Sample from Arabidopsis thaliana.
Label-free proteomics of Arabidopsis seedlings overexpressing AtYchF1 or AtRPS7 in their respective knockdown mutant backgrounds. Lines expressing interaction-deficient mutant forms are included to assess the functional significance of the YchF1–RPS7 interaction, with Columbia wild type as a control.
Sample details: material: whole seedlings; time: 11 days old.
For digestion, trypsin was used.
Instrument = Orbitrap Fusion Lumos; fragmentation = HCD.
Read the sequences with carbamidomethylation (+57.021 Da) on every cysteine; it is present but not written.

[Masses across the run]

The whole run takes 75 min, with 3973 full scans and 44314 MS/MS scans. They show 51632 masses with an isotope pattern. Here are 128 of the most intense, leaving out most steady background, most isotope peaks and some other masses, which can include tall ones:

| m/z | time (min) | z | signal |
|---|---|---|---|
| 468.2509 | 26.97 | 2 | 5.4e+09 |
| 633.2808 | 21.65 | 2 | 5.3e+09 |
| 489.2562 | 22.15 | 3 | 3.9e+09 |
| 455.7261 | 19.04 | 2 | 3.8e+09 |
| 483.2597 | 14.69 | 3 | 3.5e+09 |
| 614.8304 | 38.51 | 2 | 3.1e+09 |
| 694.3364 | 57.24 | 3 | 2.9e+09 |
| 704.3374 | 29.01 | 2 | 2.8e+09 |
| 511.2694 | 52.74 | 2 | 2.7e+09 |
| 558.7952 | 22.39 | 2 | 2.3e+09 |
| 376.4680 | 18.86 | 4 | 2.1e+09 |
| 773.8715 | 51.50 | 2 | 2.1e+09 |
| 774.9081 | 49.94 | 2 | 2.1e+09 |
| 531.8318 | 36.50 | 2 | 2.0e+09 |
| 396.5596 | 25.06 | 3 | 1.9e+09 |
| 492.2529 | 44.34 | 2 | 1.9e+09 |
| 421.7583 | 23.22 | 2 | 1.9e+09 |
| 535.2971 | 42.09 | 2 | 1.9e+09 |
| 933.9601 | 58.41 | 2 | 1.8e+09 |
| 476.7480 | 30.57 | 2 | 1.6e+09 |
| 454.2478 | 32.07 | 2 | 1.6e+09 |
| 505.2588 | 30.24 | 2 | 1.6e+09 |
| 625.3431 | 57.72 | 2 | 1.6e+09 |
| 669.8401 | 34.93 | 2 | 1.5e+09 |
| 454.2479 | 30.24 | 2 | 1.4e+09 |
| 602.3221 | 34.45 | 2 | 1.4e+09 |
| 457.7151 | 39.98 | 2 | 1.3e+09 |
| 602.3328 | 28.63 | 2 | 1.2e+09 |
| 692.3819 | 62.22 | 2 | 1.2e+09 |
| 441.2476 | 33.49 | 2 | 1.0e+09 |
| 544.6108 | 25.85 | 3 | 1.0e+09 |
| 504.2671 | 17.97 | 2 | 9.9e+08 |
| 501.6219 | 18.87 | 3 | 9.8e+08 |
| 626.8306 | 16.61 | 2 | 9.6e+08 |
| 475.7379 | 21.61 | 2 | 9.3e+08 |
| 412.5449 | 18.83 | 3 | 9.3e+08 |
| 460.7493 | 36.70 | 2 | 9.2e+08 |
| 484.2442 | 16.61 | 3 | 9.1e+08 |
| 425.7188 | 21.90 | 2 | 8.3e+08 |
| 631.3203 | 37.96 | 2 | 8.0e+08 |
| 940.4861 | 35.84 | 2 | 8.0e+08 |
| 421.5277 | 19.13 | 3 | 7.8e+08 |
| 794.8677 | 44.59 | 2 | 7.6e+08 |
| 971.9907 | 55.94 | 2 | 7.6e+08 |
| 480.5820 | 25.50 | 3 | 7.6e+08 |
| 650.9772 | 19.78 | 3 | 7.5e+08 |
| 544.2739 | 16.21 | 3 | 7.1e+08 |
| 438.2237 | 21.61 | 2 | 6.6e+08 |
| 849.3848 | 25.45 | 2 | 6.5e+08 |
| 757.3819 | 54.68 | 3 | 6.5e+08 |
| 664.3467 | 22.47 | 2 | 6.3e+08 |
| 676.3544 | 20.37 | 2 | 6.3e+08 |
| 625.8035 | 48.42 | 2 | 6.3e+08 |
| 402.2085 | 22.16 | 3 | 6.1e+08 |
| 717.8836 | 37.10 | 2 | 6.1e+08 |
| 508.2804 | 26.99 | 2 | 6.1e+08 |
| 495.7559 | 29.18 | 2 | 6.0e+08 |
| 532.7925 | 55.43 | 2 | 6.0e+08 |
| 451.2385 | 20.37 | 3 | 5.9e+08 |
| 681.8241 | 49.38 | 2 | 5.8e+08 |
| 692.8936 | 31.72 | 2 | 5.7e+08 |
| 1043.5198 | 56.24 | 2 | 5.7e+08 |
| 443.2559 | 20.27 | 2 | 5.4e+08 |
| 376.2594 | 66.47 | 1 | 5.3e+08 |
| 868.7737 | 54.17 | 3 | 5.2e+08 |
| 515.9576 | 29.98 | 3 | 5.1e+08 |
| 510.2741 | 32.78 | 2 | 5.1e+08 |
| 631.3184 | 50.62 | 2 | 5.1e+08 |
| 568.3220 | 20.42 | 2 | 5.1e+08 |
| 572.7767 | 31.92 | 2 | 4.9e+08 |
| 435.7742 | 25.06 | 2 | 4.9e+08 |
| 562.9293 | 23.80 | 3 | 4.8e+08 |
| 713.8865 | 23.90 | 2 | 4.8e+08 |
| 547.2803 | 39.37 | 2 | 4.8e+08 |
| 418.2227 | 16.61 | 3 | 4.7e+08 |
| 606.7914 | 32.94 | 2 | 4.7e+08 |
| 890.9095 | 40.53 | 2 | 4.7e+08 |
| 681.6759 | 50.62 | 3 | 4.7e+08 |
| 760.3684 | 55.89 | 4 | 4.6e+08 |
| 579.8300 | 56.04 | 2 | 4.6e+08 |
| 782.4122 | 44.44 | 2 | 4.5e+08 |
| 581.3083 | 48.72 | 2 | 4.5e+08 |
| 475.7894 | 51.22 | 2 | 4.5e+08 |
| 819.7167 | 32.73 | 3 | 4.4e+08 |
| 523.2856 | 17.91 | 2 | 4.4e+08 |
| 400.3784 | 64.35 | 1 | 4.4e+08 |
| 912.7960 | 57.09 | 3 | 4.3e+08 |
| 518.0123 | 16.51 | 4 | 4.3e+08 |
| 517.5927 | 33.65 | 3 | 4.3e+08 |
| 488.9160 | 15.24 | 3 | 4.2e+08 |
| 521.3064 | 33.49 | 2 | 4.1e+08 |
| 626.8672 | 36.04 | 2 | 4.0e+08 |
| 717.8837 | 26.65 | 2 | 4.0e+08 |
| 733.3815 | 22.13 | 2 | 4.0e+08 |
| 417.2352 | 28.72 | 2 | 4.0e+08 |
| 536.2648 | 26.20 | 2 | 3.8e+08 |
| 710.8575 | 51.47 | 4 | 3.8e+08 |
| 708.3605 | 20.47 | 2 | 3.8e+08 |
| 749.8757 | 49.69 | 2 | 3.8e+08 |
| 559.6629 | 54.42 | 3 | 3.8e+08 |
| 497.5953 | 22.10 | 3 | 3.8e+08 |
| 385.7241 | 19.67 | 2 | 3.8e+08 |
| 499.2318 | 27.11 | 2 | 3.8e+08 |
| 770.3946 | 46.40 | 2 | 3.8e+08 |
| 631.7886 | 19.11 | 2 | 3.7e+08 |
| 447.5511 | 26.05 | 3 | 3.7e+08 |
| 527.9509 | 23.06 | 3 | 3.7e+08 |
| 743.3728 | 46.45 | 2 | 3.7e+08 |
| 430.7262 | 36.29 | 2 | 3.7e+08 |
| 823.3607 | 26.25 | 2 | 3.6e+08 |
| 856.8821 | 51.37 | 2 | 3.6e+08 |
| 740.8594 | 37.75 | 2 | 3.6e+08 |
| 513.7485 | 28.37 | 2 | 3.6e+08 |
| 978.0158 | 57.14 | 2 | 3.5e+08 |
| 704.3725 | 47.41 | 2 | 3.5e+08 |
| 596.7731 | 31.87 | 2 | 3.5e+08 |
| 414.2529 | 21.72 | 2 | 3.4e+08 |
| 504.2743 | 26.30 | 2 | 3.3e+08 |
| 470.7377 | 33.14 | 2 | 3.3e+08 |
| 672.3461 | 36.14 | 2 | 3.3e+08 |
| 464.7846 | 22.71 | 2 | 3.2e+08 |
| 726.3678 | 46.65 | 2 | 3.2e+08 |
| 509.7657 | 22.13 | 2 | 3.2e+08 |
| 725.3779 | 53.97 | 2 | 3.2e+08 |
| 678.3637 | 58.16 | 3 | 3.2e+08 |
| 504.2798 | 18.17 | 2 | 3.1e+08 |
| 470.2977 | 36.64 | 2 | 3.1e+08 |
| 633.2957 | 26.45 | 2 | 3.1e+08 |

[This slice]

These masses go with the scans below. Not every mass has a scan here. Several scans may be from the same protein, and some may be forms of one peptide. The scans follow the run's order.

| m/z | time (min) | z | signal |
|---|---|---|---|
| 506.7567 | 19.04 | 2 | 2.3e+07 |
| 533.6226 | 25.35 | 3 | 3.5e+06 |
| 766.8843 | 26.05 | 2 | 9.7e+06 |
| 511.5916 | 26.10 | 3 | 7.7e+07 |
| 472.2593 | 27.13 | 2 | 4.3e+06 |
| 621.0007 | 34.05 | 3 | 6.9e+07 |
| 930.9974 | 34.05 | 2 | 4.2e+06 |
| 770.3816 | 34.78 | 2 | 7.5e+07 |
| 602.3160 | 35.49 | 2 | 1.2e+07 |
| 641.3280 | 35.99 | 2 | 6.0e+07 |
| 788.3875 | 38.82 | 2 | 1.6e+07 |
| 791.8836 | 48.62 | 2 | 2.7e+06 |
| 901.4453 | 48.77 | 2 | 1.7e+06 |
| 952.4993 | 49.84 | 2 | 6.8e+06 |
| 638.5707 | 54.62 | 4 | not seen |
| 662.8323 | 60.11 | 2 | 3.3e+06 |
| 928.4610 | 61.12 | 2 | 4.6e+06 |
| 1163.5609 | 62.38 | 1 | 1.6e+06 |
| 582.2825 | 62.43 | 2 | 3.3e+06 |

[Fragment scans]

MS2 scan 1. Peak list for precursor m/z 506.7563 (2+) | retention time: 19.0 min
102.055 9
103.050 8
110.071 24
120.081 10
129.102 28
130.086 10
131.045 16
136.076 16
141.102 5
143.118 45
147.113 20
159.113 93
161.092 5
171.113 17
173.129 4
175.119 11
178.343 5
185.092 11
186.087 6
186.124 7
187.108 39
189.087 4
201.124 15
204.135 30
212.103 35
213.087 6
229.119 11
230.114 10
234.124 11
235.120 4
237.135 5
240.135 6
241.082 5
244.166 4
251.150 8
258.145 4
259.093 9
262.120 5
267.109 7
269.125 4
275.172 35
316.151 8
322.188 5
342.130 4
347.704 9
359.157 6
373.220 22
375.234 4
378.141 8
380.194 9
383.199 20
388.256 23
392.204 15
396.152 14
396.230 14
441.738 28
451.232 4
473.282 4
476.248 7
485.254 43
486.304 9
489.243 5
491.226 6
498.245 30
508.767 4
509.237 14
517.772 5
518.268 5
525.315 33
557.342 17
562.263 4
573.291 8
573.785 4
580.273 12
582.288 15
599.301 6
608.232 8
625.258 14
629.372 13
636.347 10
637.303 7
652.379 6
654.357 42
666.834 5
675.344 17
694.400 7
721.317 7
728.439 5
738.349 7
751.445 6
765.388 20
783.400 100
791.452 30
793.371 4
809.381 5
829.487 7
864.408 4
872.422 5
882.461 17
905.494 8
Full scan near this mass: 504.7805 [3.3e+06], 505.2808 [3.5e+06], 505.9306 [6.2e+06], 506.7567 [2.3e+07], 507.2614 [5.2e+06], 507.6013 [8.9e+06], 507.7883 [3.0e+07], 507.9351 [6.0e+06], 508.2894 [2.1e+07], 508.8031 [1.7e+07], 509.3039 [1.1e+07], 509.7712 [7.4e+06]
Assignment: (carb)-SVEEHLAGK (highly likely, 90%)
Peak assignments:
783.400,y7
654.357,y6
187.108,y2-NH3
275.172,y3
212.103,b2-H2O
525.315,y5
204.135,y2
498.245,parent-NH3++
129.102,y1-H2O
441.738,y8++
110.071,immonium H
388.256,y4
383.199,y7-H2O++
765.388,y7-H2O
147.113,y1
882.461,y8
131.045,b1
201.124,VE-CO internal
392.204,y7++
509.237,EEHL internal
625.258,b5
396.152,EEH internal
229.119,VE internal
130.086,y1-NH3
230.114,b2
636.347,y6-H2O
259.093,EE internal
380.194,EHL internal
102.055,immonium E
251.150,HL internal
378.141,EEH-H2O internal
103.050,a1
267.109,EH internal
186.124,y2-H2O
738.349,b6
359.157,b3
809.381,b7
241.082,EE-H2O internal
322.188,HLA internal
258.145,y3-NH3
451.232,EHLA internal

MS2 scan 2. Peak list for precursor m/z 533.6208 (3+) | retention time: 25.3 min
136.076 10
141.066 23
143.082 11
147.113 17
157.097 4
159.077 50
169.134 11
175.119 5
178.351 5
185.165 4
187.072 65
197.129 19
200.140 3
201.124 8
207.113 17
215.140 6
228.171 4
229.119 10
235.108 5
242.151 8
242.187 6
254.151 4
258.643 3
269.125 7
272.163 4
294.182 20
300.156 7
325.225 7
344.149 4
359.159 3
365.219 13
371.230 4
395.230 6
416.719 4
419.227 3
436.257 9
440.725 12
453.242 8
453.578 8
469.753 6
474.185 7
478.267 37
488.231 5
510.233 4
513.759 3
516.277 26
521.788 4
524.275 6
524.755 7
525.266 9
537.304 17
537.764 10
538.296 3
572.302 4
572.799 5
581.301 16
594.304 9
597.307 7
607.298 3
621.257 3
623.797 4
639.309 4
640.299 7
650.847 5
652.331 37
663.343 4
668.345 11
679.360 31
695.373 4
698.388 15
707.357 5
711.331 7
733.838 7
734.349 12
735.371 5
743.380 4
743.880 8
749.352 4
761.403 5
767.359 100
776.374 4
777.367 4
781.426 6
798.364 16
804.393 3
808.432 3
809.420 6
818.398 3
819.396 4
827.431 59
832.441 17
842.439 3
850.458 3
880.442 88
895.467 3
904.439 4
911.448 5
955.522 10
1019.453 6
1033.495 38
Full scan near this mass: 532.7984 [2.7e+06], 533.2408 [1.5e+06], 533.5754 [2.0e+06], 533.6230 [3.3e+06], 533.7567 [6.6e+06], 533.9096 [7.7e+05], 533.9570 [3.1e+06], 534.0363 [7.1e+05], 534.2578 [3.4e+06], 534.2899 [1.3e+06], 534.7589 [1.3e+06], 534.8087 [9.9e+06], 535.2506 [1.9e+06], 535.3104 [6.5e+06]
Assignment: AAVPVKPSDAFPNASK (about even, 55%)
Peak assignments:
1033.495,y10
679.360,y13++
516.277,y5
147.113,y1
581.301,y11++
143.082,b2
453.578,y13+++ M+1
453.242,y13+++
242.151,b3
663.343,y6
419.227,y4
258.643,y5++

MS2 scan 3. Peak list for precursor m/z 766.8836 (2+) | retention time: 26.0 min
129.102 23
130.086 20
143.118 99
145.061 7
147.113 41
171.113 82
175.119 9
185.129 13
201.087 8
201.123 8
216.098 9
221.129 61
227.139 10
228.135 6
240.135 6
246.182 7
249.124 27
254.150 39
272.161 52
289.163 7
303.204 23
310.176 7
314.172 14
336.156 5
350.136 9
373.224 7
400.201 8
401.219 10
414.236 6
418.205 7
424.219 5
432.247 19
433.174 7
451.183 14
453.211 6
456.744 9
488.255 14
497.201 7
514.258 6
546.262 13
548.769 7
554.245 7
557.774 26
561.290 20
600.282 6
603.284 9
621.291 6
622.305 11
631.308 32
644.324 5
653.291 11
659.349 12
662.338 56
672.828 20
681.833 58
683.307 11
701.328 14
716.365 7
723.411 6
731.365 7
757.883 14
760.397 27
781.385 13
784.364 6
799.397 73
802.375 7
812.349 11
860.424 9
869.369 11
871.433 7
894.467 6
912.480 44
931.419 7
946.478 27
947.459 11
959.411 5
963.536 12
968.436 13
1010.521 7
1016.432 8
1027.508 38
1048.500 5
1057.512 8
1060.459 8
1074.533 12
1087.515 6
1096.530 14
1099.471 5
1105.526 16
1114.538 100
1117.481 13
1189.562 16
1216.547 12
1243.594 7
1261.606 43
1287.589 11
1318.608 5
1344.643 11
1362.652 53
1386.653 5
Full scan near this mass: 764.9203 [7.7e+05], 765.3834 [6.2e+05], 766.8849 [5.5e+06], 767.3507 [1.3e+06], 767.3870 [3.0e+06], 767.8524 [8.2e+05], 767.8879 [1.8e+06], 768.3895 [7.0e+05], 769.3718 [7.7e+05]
Assignment: AVTFSDLHTEEGVK (almost certain, 99%)
Peak assignments:
1114.538,y10
143.118,a2
171.113,b2
799.397,y7
221.129,TF-CO internal
681.833,y12++
662.338,y6
1362.652,y12
272.161,b3
912.480,y8
1261.606,y11
147.113,y1
254.150,b3-H2O
1027.508,y9
631.308,y11++
249.124,TF internal
557.774,y10++
303.204,y3
129.102,y1-H2O
561.290,y5
130.086,y1-NH3
672.828,y12-H2O++
432.247,y4
757.883,parent-H2O++
488.255,b5-H2O
451.183,TFSD internal
1096.530,y10-H2O
781.385,y7-H2O
622.305,y11-H2O++
1344.643,y12-H2O
1287.589,b12
401.219,b4-H2O
456.744,y8++
350.136,FSD internal
603.284,b6-H2O
400.201,y7++
201.123,VT internal
246.182,y2
1243.594,y11-H2O
731.365,y13++
497.201,HTEE internal
548.769,y10-H2O++
871.433,b8
716.365,b7-H2O
453.211,SDLH internal
514.258,y9++
894.467,y8-H2O
621.291,b6
414.236,y4-H2O
336.156,TFS internal
644.324,y6-H2O
1386.653,b13

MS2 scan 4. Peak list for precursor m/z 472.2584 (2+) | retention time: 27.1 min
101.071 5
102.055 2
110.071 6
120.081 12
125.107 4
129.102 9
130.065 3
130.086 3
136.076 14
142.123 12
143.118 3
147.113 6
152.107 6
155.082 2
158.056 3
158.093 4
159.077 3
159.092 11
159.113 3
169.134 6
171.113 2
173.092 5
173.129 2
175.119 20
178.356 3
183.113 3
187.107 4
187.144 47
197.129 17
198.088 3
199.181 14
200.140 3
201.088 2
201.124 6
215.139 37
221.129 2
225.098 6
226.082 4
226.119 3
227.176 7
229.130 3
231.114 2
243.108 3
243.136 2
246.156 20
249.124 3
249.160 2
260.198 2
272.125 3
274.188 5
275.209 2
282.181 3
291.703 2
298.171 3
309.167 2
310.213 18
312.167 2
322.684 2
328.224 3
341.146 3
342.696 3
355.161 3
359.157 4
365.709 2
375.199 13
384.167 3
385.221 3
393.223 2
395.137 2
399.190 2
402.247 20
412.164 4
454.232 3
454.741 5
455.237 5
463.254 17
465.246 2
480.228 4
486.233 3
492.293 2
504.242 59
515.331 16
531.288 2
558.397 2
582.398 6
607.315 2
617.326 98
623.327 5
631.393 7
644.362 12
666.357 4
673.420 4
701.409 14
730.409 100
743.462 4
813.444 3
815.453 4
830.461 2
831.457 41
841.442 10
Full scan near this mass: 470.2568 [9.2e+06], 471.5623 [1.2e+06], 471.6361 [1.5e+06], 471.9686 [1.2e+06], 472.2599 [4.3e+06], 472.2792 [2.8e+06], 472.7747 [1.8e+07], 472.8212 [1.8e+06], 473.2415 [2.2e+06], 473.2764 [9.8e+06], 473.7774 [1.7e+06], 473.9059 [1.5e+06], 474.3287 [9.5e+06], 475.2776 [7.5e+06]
Assignment: QNWIQVR (highly likely, 95%)
Peak assignments:
402.247,y3
175.119,y1
463.254,parent-H2O++
515.331,y4
701.409,y5
159.092,immonium W
225.098,b2-H2O
101.071,a1
274.188,y2
815.453,y6
226.082,b2-NH3
412.164,b3-NH3
158.093,y1-NH3
243.108,b2
385.221,y3-NH3
342.696,y5-NH3++

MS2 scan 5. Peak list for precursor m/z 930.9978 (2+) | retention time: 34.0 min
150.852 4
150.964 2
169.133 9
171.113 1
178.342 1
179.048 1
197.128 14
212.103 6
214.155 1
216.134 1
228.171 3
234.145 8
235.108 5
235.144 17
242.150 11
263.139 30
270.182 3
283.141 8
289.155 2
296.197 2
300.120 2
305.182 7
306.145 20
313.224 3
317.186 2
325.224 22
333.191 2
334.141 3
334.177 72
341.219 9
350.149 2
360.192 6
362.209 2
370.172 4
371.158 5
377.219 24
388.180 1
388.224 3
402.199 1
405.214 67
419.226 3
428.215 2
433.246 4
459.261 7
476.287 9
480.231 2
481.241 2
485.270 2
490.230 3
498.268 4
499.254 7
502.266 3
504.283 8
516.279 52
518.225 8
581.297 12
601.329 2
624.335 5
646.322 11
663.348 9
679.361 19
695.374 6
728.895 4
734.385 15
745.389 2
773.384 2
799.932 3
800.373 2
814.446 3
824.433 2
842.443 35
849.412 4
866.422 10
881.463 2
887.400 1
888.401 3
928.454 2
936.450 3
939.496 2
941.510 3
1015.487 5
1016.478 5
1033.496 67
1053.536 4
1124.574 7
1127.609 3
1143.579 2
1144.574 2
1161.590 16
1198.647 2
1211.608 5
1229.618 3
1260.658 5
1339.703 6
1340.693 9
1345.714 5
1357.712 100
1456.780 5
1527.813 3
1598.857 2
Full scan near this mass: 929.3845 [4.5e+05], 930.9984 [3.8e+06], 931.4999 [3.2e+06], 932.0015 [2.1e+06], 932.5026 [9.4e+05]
Assignment: VYAAVPVKPSDAFPNASK (almost certain, 99%)
Peak assignments:
1357.712,y13
334.177,b3
405.214,b4
1033.496,y10
516.279,y5
263.139,b2
377.219,a4
325.224,PVK internal
306.145,YAA internal
679.361,y13++
235.144,a2
1161.590,y11
734.385,y7
197.128,VP internal
581.297,y11++
646.322,y6-NH3
242.150,AAV internal
476.287,a5
663.348,y6
169.133,VP-CO internal
1340.693,y13-NH3
518.225,PSDAF internal
504.283,b5
234.145,y2
283.141,PNA internal
305.182,y3
499.254,y5-NH3
212.103,PN internal
1339.703,y13-H2O
1456.780,y14
1345.714,b13
1015.487,y10-H2O
235.108,YA internal
1260.658,y12
1016.478,y10-NH3
371.158,PSDA internal
624.335,PVKPSD internal
370.172,PNAS internal
498.268,y5-H2O
849.412,y8
728.895,y14++
936.450,y9
799.932,y16++
334.141,DAF internal
419.226,y4
1527.813,y15
1127.609,b11
228.171,VK internal
300.120,PSD internal
296.197,VPV internal
1598.857,y16
1198.647,b12
1144.574,y11-NH3
1143.579,y11-H2O
881.463,y17++
428.215,KPSD internal
216.134,y2-H2O
402.199,y4-NH3
171.113,AV internal

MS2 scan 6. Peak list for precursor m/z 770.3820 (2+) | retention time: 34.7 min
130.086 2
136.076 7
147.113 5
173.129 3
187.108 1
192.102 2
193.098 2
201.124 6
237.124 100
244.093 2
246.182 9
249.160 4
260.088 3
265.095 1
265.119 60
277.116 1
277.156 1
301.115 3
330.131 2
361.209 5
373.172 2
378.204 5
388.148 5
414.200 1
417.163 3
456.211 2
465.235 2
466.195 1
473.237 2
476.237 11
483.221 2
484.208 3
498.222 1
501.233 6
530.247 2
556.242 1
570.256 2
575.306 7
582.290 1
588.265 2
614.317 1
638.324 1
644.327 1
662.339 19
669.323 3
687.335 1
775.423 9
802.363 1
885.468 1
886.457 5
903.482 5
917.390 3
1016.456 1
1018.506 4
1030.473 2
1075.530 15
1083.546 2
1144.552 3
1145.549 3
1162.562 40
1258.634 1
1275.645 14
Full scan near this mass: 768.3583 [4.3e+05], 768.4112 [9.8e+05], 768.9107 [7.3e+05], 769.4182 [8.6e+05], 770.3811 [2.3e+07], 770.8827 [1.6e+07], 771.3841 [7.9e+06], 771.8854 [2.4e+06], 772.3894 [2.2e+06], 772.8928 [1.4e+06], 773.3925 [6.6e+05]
Assignment: TYISGDQLSVDDVK (almost certain, 99%)
Peak assignments:
237.124,a2
265.119,b2
1162.562,y11
662.339,y6
1075.530,y10
1275.645,y12
476.237,y4
246.182,y2
775.423,y7
136.076,immonium Y
575.306,y5
201.124,IS internal
361.209,y3
903.482,y8
388.148,SGDQ internal
147.113,y1
886.457,y8-NH3
378.204,b3
1018.506,y9
249.160,YI-CO internal
1145.549,y11-H2O M+1
417.163,SVDD internal
1144.552,y11-H2O
260.088,SGD internal
301.115,GDQ internal
173.129,IS-CO internal
244.093,DQ internal
465.235,b4
373.172,ISGD internal
330.131,VDD internal
130.086,y1-NH3
414.200,GDQL internal
277.156,YI internal
885.468,y8-H2O
187.108,SV internal
644.327,y6-H2O
638.324,y12++

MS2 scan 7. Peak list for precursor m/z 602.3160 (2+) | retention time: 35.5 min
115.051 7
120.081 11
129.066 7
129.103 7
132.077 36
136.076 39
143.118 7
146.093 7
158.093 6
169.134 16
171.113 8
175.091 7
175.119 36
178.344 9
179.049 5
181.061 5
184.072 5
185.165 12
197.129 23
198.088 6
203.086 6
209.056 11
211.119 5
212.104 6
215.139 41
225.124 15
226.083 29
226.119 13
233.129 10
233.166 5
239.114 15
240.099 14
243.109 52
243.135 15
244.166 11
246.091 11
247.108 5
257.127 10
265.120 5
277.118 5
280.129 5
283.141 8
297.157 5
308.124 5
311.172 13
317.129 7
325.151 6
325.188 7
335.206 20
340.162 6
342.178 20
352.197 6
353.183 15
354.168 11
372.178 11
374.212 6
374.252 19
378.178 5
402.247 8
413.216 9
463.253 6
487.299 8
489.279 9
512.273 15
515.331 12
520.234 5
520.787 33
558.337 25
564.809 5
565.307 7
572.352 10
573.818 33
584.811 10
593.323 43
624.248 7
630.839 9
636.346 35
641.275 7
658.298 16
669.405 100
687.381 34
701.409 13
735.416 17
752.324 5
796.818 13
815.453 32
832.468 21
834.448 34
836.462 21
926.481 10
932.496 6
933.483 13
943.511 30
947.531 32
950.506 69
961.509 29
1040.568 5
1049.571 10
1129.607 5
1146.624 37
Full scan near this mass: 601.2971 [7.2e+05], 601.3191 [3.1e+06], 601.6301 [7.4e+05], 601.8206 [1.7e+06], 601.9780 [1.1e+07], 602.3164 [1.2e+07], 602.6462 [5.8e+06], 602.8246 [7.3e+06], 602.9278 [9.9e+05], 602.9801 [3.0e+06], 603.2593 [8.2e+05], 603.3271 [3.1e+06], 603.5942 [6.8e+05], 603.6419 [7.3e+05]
Relative to scan 4, the neutral mass is about 260.12 Da heavier. Recurring here: that scan's y1, y3, y4, y5 and y6.
Assignment: YPQNWIQVR (almost certain, 99%)
Peak assignments:
136.076,immonium Y
175.119,y1
520.787,y8++
815.453,y6
943.511,y7
512.273,y8-NH3++
701.409,y5
515.331,y4
926.481,y7-NH3
233.129,a2
402.247,y3
340.162,PQN internal
158.093,y1-NH3
1040.568,y8
Likely also present: EIEYPGQVLR (2+), giving b2 243.135, b3 372.178, y5 572.352, y6 669.405, y7 832.468, y8 961.509

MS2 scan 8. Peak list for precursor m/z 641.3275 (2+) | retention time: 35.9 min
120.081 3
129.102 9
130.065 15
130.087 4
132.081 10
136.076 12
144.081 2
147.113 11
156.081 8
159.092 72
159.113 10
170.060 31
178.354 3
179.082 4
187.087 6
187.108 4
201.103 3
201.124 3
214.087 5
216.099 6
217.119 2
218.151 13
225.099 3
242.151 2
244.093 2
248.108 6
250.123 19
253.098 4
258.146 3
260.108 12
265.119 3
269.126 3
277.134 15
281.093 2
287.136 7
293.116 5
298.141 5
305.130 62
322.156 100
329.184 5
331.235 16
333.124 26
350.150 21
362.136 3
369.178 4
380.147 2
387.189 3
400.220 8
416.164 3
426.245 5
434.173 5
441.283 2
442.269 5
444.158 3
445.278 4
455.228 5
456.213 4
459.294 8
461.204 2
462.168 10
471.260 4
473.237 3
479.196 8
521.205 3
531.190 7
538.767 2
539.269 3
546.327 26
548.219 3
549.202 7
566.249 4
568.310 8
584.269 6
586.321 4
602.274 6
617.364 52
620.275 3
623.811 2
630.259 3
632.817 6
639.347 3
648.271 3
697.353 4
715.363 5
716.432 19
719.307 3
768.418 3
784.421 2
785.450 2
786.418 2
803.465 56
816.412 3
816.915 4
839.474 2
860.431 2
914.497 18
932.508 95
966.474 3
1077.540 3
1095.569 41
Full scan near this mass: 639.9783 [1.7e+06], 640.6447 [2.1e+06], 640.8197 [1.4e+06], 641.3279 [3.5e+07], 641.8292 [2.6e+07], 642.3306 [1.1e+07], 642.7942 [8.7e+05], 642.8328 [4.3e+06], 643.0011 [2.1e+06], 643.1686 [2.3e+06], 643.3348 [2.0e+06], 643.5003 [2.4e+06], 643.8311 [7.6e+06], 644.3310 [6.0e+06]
Assignment: WYESVASQLAK (almost certain, 99%)
Peak assignments:
322.156,a2
932.508,y9
159.092,immonium W
803.465,y8
617.364,y6
1095.569,y10
546.327,y5
350.150,b2
716.432,y7
914.497,y9-H2O
331.235,y3
218.151,y2
136.076,immonium Y
147.113,y1
159.113,SV-CO internal
129.102,y1-H2O
400.220,ASQL internal
479.196,b3
459.294,y4
287.136,ASQ internal
632.817,parent-NH3++
216.099,SQ internal
329.184,SQL internal
442.269,y4-NH3
293.116,YE internal
187.108,SV internal
130.087,y1-NH3
265.119,YE-CO internal
548.219,b4-H2O
269.126,ASQ-H2O internal
362.136,YES-H2O internal
387.189,ESVA internal
258.146,SVA internal
201.124,y2-NH3
441.283,y4-H2O
380.147,YES internal
785.450,y8-H2O
242.151,QL internal

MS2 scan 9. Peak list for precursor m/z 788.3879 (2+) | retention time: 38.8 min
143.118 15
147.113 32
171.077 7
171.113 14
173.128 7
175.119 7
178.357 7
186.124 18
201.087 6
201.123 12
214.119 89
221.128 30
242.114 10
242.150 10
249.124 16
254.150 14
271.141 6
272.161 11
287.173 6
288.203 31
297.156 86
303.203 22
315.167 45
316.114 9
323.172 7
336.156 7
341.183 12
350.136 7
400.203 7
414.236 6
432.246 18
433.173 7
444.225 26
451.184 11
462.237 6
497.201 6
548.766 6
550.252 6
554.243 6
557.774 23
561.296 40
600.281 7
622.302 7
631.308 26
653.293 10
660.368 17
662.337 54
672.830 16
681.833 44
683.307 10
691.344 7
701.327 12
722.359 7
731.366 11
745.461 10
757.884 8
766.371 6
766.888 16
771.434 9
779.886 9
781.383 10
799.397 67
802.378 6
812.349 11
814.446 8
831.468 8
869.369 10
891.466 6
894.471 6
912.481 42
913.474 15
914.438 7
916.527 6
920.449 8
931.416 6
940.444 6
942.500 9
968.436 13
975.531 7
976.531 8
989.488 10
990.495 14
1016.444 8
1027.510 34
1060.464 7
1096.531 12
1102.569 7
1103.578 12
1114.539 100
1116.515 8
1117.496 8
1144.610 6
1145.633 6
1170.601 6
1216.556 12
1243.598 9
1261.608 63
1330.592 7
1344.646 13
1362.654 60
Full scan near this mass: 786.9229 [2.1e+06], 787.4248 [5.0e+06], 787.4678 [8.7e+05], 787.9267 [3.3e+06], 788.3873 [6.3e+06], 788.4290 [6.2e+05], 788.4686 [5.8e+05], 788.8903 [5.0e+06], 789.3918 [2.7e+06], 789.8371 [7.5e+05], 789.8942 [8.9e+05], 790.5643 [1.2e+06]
Compared with scan 3, this peptide measures about 43.01 Da heavier. The peaks in common include that scan's y9, y10, y10++, y11, y11++, y12, y12++ and y13++. Moved by the same mass: scan 3's b2 to 214.119, b3 to 315.167, b8 to 914.438, b12 to 1330.592.
Assignment: (carb)-AVTFSDLHTEEGVK (highly likely, 90%)
Peak assignments:
1114.539,y10
214.119,b2
297.156,b3-H2O
799.397,y7
1261.608,y11
1362.654,y12
662.337,y6
315.167,b3
681.833,y12++
912.481,y8
1027.510,y9
147.113,y1
221.128,TF-CO internal
631.308,y11++
444.225,b4-H2O
557.774,y10++
303.203,y3
186.124,a2
432.246,y4
672.830,y12-H2O++
249.124,TF internal
1344.646,y12-H2O
1096.531,y10-H2O
201.123,VT internal
731.366,y13++
451.184,TFSD internal
781.383,y7-H2O
1243.598,y11-H2O
316.114,EEG internal
622.302,y11-H2O++
350.136,FSD internal
400.203,y7++
722.359,y13-H2O++
1330.592,b12
914.438,b8
173.128,VT-CO internal
336.156,TFS internal
548.766,y10-H2O++
462.237,b4
414.236,y4-H2O
894.471,y8-H2O
497.201,HTEE internal
287.173,a3

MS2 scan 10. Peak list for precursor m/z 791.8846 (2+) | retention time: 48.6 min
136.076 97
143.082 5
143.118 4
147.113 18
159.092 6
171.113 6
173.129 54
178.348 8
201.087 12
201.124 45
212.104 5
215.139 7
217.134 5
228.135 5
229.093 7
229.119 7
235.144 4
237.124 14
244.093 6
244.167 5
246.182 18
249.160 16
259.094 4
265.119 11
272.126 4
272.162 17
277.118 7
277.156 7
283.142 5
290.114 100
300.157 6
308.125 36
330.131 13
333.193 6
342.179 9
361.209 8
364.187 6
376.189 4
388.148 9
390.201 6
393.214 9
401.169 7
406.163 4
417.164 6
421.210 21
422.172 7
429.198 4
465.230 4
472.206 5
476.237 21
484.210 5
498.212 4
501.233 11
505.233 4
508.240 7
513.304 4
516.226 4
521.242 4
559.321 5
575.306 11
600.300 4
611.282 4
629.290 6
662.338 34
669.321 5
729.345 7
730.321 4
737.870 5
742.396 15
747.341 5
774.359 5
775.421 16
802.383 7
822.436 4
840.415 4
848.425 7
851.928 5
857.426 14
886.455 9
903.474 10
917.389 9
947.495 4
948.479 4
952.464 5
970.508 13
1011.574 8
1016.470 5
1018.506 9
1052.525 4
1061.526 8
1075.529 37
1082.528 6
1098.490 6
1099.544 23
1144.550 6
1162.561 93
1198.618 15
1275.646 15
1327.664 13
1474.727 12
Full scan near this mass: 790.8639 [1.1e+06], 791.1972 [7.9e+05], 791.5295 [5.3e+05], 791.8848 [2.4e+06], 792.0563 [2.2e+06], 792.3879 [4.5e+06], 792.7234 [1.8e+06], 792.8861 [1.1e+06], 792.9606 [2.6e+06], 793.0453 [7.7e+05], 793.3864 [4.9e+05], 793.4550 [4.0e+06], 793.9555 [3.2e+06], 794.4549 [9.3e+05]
Against scan 6, the neutral mass is about 43.01 Da heavier. Recurring here: scan 6's y5, y6, y7, y8, y9, y10, y11 and y12. Moved by the same mass: scan 6's b2 to 308.125, b3 to 421.210, b4 to 508.240.
Assignment: (carb)-TYISGDQLSVDDVK (highly likely, 90%)
Peak assignments:
290.114,b2-H2O
136.076,immonium Y
1162.561,y11
173.129,IS-CO internal
201.124,IS internal
1075.529,y10
308.125,b2
662.338,y6
476.237,y4
421.210,b3
246.182,y2
147.113,y1
775.421,y7
249.160,YI-CO internal
1275.646,y12
330.131,VDD internal
575.306,y5
903.474,y8
393.214,a3
1018.506,y9
388.148,SGDQ internal
886.455,y8-NH3
361.209,y3
508.240,b4
277.156,YI internal
417.164,SVDD internal
364.187,YIS internal
1144.550,y11-H2O
244.093,DQ internal
429.198,VDDV internal

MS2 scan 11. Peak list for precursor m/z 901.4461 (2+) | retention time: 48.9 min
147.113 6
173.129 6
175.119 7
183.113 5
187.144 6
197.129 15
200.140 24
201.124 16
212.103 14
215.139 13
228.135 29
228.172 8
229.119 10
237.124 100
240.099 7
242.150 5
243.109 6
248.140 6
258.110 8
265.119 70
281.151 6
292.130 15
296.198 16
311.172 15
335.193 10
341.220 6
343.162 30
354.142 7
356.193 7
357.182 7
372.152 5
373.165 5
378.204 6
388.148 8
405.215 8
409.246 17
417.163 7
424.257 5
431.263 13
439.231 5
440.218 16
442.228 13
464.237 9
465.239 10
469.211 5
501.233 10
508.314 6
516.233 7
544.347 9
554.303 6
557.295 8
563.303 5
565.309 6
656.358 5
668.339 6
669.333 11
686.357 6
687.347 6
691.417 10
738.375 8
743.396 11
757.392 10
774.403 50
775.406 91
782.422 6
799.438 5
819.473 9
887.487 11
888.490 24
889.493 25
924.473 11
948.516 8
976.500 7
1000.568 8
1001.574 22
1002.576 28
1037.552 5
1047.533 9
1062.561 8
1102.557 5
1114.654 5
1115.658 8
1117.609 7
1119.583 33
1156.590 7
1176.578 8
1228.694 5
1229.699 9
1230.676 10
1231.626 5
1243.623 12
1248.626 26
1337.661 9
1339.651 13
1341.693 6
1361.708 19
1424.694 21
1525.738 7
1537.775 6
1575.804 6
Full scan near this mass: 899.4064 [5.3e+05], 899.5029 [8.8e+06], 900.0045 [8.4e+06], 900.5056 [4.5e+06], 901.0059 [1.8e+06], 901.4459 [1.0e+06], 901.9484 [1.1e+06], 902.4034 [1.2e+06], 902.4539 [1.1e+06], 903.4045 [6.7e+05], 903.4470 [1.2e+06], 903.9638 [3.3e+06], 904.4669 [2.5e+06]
Compared with scan 6, the neutral mass is about 262.13 Da heavier. The peaks in common include scan 6's b2, b3 and b4. Moved by the same mass: scan 6's y1 to 409.246 (y3 here), y2 to 508.314 (y4 here), y4 to 738.375 (y6 here), y6 to 924.473 (y8 here), y7 to 1037.552 (y9 here).
Assignment: TYISGDQLSVDDVKVY (almost certain, 99%)
Peak assignments:
237.124,a2
265.119,b2
1424.694,y13
409.246,y3
669.333,y12++
924.473,y8
465.239,b4
1337.661,y12
388.148,SGDQ internal
738.375,y6
417.163,SVDD internal
1537.775,y14
378.204,b3
508.314,y4
281.151,y2
1037.552,y9

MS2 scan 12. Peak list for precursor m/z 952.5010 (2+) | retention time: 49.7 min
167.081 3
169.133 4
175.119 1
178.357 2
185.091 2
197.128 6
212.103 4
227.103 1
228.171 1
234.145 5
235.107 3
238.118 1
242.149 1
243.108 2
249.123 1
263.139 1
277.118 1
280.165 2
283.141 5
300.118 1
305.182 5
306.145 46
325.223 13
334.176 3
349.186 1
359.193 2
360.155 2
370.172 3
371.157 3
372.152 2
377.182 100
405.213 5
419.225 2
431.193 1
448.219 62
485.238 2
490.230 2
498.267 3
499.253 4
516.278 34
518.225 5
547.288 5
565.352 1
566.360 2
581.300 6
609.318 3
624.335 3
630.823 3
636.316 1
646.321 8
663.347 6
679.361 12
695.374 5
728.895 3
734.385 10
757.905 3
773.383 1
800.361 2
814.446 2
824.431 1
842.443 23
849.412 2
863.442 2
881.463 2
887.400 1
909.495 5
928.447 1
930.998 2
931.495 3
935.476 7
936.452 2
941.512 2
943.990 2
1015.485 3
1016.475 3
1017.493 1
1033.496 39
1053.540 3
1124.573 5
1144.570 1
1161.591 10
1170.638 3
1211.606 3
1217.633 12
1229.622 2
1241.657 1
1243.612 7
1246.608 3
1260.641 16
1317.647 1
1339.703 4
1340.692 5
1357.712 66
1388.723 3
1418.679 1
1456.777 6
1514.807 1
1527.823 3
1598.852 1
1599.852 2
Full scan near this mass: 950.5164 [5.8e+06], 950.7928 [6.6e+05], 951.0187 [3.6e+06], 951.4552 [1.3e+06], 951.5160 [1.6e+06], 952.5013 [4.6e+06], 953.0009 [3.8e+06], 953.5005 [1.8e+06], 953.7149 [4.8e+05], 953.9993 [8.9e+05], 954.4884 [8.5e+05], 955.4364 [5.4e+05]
Against scan 5, this peptide measures about 43.01 Da heavier. The peaks in common include scan 5's y11++, y13, y13++, y14, y14++, y15, y16 and y17++. Moved by the same mass: that scan's b2 to 306.145, b3 to 377.182, b4 to 448.219, b5 to 547.288, b12 to 1241.657.
Assignment: (carb)-VYAAVPVKPSDAFPNASK (highly likely, 90%)
Peak assignments:
377.182,b3
1357.712,y13
448.219,b4
306.145,b2
1033.496,y10
516.278,y5
325.223,PVK internal
679.361,y13++
1161.591,y11
734.385,y7
646.321,y6-NH3
197.128,VP internal
581.300,y11++
663.347,y6
1456.777,y14
283.141,PNA internal
1340.692,y13-NH3
234.145,y2
518.225,PSDAF internal
547.288,b5
405.213,YAAV internal
305.182,y3
212.103,PN internal
169.133,VP-CO internal
1339.703,y13-H2O
499.253,y5-NH3
235.107,YA internal
1016.475,y10-NH3
1527.823,y15
370.172,PNAS internal
1388.723,b13
728.895,y14++
167.081,PS-H2O internal
1015.485,y10-H2O
498.267,y5-H2O
624.335,PVKPSD internal
371.157,PSDA internal
881.463,y17++
185.091,PS internal
849.412,y8
936.452,y9
419.225,y4
1599.852,y16 M+1
943.990,parent-NH3++
300.118,PSD internal
228.171,VK internal
242.149,AAV internal
1598.852,y16
349.186,a3
1144.570,y11-NH3
1241.657,b12
431.193,DAFP internal

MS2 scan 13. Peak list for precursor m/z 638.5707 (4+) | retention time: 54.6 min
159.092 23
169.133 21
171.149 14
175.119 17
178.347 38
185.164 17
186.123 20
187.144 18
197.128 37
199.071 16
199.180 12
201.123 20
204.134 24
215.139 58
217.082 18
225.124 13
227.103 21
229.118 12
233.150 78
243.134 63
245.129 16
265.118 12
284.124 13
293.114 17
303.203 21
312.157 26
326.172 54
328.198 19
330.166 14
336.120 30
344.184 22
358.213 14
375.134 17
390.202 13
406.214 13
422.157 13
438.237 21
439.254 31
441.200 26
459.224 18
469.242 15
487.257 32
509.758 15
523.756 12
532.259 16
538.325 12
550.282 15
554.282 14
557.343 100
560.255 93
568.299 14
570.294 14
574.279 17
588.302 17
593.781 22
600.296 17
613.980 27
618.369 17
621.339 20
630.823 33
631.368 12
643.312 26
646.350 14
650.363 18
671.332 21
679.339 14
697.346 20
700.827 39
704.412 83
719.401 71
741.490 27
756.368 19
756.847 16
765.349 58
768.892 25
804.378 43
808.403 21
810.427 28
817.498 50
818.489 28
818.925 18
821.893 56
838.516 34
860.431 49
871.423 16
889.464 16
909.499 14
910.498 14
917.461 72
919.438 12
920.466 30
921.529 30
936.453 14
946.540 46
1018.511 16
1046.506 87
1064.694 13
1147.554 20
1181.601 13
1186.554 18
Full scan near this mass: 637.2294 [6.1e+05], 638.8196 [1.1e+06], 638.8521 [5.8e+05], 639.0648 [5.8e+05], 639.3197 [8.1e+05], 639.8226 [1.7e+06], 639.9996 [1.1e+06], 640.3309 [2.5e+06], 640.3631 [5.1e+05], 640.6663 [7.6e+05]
Assignment: ELEPVELVIEDVSYQHAGHAGMK (almost certain, 99%)
Peak assignments:
243.134,b2
765.349,y14++
215.139,a2
821.893,y15++
326.172,EPV internal
700.827,y13++
810.427,b7
643.312,y12++
593.781,y11++
344.184,a3
671.332,y7
808.403,y8
697.346,b6
1186.554,y11
600.296,y6
871.423,y16++
550.282,b5-H2O
936.453,y9
910.498,b8 M+1
679.339,b6-H2O
568.299,b5
909.499,b8
406.214,y4
225.124,b2-H2O
919.438,y9-NH3
538.325,PVELV internal

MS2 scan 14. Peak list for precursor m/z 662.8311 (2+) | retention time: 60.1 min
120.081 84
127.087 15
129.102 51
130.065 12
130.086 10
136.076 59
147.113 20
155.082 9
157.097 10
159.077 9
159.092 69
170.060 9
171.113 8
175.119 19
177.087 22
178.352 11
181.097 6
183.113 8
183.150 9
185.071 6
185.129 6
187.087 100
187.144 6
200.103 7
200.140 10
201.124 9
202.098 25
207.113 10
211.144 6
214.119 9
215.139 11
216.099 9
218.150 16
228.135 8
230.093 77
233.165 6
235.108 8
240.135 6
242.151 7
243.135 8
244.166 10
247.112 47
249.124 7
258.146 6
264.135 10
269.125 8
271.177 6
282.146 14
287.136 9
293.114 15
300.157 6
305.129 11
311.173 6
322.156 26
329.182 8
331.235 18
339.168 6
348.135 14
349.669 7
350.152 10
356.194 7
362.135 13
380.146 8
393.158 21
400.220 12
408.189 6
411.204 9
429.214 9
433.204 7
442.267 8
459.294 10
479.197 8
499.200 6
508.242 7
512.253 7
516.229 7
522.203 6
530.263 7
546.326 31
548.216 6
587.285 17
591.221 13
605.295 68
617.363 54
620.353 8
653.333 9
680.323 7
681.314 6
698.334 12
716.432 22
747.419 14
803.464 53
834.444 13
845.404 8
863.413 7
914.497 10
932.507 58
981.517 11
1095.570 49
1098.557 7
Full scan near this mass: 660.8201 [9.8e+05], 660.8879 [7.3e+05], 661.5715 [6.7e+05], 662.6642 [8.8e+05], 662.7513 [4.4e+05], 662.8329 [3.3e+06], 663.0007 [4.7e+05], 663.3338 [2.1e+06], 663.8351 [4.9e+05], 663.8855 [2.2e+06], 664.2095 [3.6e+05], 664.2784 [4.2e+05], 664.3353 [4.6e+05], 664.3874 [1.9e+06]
Relative to scan 8, this peptide measures about 43.01 Da heavier. Shared peaks include that scan's y3, y4, y5, y6, y7, y8, y9 and y10. Shifted by that mass: scan 8's b2 to 393.158, b3 to 522.203.
Assignment: (carb)-WYESVASQLAK (highly likely, 90%)
Peak assignments:
230.093,b1
159.092,immonium W
136.076,immonium Y
932.507,y9
617.363,y6
803.464,y8
129.102,y1-H2O
1095.570,y10
546.326,y5
202.098,a1
716.432,y7
393.158,b2
147.113,y1
331.235,y3
218.150,y2
362.135,YES-H2O internal
591.221,b4-H2O
400.220,ASQL internal
914.497,y9-H2O
200.140,y2-H2O
130.086,y1-NH3
459.294,y4
201.124,y2-NH3
287.136,ASQ internal
269.125,ASQ-H2O internal
380.146,YES internal
329.182,SQL internal
442.267,y4-NH3
311.173,SQL-H2O internal
258.146,SVA internal
522.203,b3
240.135,SVA-H2O internal

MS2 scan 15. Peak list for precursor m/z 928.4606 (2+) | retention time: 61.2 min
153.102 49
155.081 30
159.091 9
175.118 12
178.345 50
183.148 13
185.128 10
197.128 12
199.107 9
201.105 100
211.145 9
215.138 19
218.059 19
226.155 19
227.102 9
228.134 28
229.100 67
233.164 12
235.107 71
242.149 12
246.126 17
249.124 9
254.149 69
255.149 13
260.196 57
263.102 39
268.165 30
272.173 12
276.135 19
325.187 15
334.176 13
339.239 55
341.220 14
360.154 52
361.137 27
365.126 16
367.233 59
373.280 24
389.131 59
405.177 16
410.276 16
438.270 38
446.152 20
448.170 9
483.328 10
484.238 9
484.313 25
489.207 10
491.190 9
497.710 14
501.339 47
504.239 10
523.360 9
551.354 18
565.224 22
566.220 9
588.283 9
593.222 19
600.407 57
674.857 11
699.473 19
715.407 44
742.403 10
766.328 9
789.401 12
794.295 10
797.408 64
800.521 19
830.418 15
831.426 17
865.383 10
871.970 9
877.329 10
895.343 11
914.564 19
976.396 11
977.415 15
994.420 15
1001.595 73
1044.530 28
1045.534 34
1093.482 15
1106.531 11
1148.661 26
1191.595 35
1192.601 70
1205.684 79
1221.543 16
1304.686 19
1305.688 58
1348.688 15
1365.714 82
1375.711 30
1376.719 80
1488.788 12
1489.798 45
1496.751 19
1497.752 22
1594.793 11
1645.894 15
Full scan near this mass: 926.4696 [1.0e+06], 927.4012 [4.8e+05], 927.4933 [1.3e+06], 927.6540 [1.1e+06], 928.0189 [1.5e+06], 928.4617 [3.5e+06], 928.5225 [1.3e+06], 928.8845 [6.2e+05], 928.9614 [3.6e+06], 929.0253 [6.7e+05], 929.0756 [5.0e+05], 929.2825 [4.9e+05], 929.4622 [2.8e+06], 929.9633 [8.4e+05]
Assignment: DFPMCGFSNTVVQILK (almost certain, 99%)
Peak assignments:
1365.714,y12
1205.684,y11
1001.595,y9
235.107,a2
797.408,y14++
389.131,PMC internal
600.407,y5
260.196,y2
360.154,b3
501.339,y4
263.102,b2
1148.661,y10
484.313,y4-NH3
373.280,y3
1497.752,y13 M+1
446.152,PMCG internal
1496.751,y13
914.564,y8
800.521,y7
593.222,PMCGF internal
699.473,y6
365.126,CGF internal
1348.688,y12-NH3
341.220,VQI internal
483.328,y4-H2O
491.190,b4

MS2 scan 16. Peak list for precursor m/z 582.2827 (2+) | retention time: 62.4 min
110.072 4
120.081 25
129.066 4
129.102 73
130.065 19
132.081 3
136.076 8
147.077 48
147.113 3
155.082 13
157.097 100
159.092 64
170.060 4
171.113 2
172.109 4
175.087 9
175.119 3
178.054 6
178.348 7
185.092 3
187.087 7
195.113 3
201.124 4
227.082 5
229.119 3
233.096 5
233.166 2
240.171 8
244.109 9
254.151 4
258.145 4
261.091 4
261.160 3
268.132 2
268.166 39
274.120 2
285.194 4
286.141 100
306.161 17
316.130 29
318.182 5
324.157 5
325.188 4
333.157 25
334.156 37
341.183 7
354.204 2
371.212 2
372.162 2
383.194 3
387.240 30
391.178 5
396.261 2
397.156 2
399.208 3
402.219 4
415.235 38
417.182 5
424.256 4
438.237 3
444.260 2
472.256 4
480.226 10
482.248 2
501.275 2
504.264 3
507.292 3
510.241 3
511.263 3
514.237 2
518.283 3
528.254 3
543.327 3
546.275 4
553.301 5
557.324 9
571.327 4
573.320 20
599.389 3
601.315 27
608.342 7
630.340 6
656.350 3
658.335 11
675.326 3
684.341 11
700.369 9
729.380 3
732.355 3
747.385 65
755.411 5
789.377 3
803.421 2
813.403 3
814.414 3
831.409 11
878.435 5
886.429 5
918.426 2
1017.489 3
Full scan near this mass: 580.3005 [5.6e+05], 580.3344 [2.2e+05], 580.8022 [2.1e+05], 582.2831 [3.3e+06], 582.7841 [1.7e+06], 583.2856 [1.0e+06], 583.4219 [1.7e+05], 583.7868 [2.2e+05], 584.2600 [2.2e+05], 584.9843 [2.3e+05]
Assignment: GVEMPGLFWGA (almost certain, 99%)
Peak assignments:
157.097,b2
286.141,b3
129.102,a2
747.385,y7
159.092,immonium W
147.077,y2
268.166,PGL internal
415.235,PGLF internal
334.156,FW internal
601.315,PGLFW internal
120.081,immonium F
333.157,y3
306.161,FW-CO internal
155.082,PG internal
658.335,PGLFWG internal
684.341,b7
831.409,b8
480.226,y4
244.109,WG internal
318.182,GLF internal
391.178,FWG internal
417.182,b4
233.096,EM-CO internal
258.145,a3
261.091,EM internal
201.124,VE-CO internal
129.066,y2-H2O
399.208,MPGL internal
261.160,LF internal
1017.489,b9
656.350,a7
229.119,VE internal
504.264,GLFW internal
813.403,b8-H2O
268.132,b3-H2O
514.237,b5
233.166,LF-CO internal
171.113,GL internal

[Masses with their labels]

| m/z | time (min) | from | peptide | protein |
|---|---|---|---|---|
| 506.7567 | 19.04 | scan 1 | (carb)-SVEEHLAGK | At5g19510 |
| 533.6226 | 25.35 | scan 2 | AAVPVKPSDAFPNASK (uncertain) | At5g19510, if the peptide is right |
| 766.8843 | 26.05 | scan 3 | AVTFSDLHTEEGVK | At5g19510 |
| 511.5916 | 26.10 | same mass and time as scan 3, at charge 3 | AVTFSDLHTEEGVK | At5g19510 |
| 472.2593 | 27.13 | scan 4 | QNWIQVR | PPD1 |
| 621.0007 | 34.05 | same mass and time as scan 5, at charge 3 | VYAAVPVKPSDAFPNASK | At5g19510 |
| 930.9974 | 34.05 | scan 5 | VYAAVPVKPSDAFPNASK | At5g19510 |
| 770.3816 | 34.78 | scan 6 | TYISGDQLSVDDVK | At5g19510 (or a close relative) |
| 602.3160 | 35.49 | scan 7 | YPQNWIQVR | PPD1 |
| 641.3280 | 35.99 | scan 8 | WYESVASQLAK | At5g19510 |
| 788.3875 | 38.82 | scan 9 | (carb)-AVTFSDLHTEEGVK | At5g19510 |
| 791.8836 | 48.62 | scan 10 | (carb)-TYISGDQLSVDDVK | At5g19510 (or a close relative) |
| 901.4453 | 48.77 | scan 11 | TYISGDQLSVDDVKVY | At5g19510 (or a close relative) |
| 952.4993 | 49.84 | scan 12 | (carb)-VYAAVPVKPSDAFPNASK | At5g19510 |
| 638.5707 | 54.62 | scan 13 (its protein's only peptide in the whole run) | ELEPVELVIEDVSYQHAGHAGMK | BOLA1 (rests on one peptide) |
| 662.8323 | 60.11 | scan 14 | (carb)-WYESVASQLAK | At5g19510 |
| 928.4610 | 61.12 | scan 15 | DFPMCGFSNTVVQILK | GRXS14 |
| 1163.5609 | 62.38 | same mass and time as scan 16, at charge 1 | GVEMPGLFWGA | At5g19510 |
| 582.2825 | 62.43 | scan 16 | GVEMPGLFWGA | At5g19510 |

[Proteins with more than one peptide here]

- Scans 1, 3, 5, 6, 8, 9, 10, 11, 12, 14 and 16: 7 peptides of Elongation factor 1-beta 2 (At5g19510, Q9SCX3). These scans cover residues 2-67 and 160-170 of its 224 residues. 2 of the peptides could also come from a close relative. Scan 2 may belong here too.
- Scans 4 and 7: 2 peptides of PsbP domain-containing protein 1, chloroplastic (PPD1, O23403). These scans cover residues 123-131 of its 287 residues.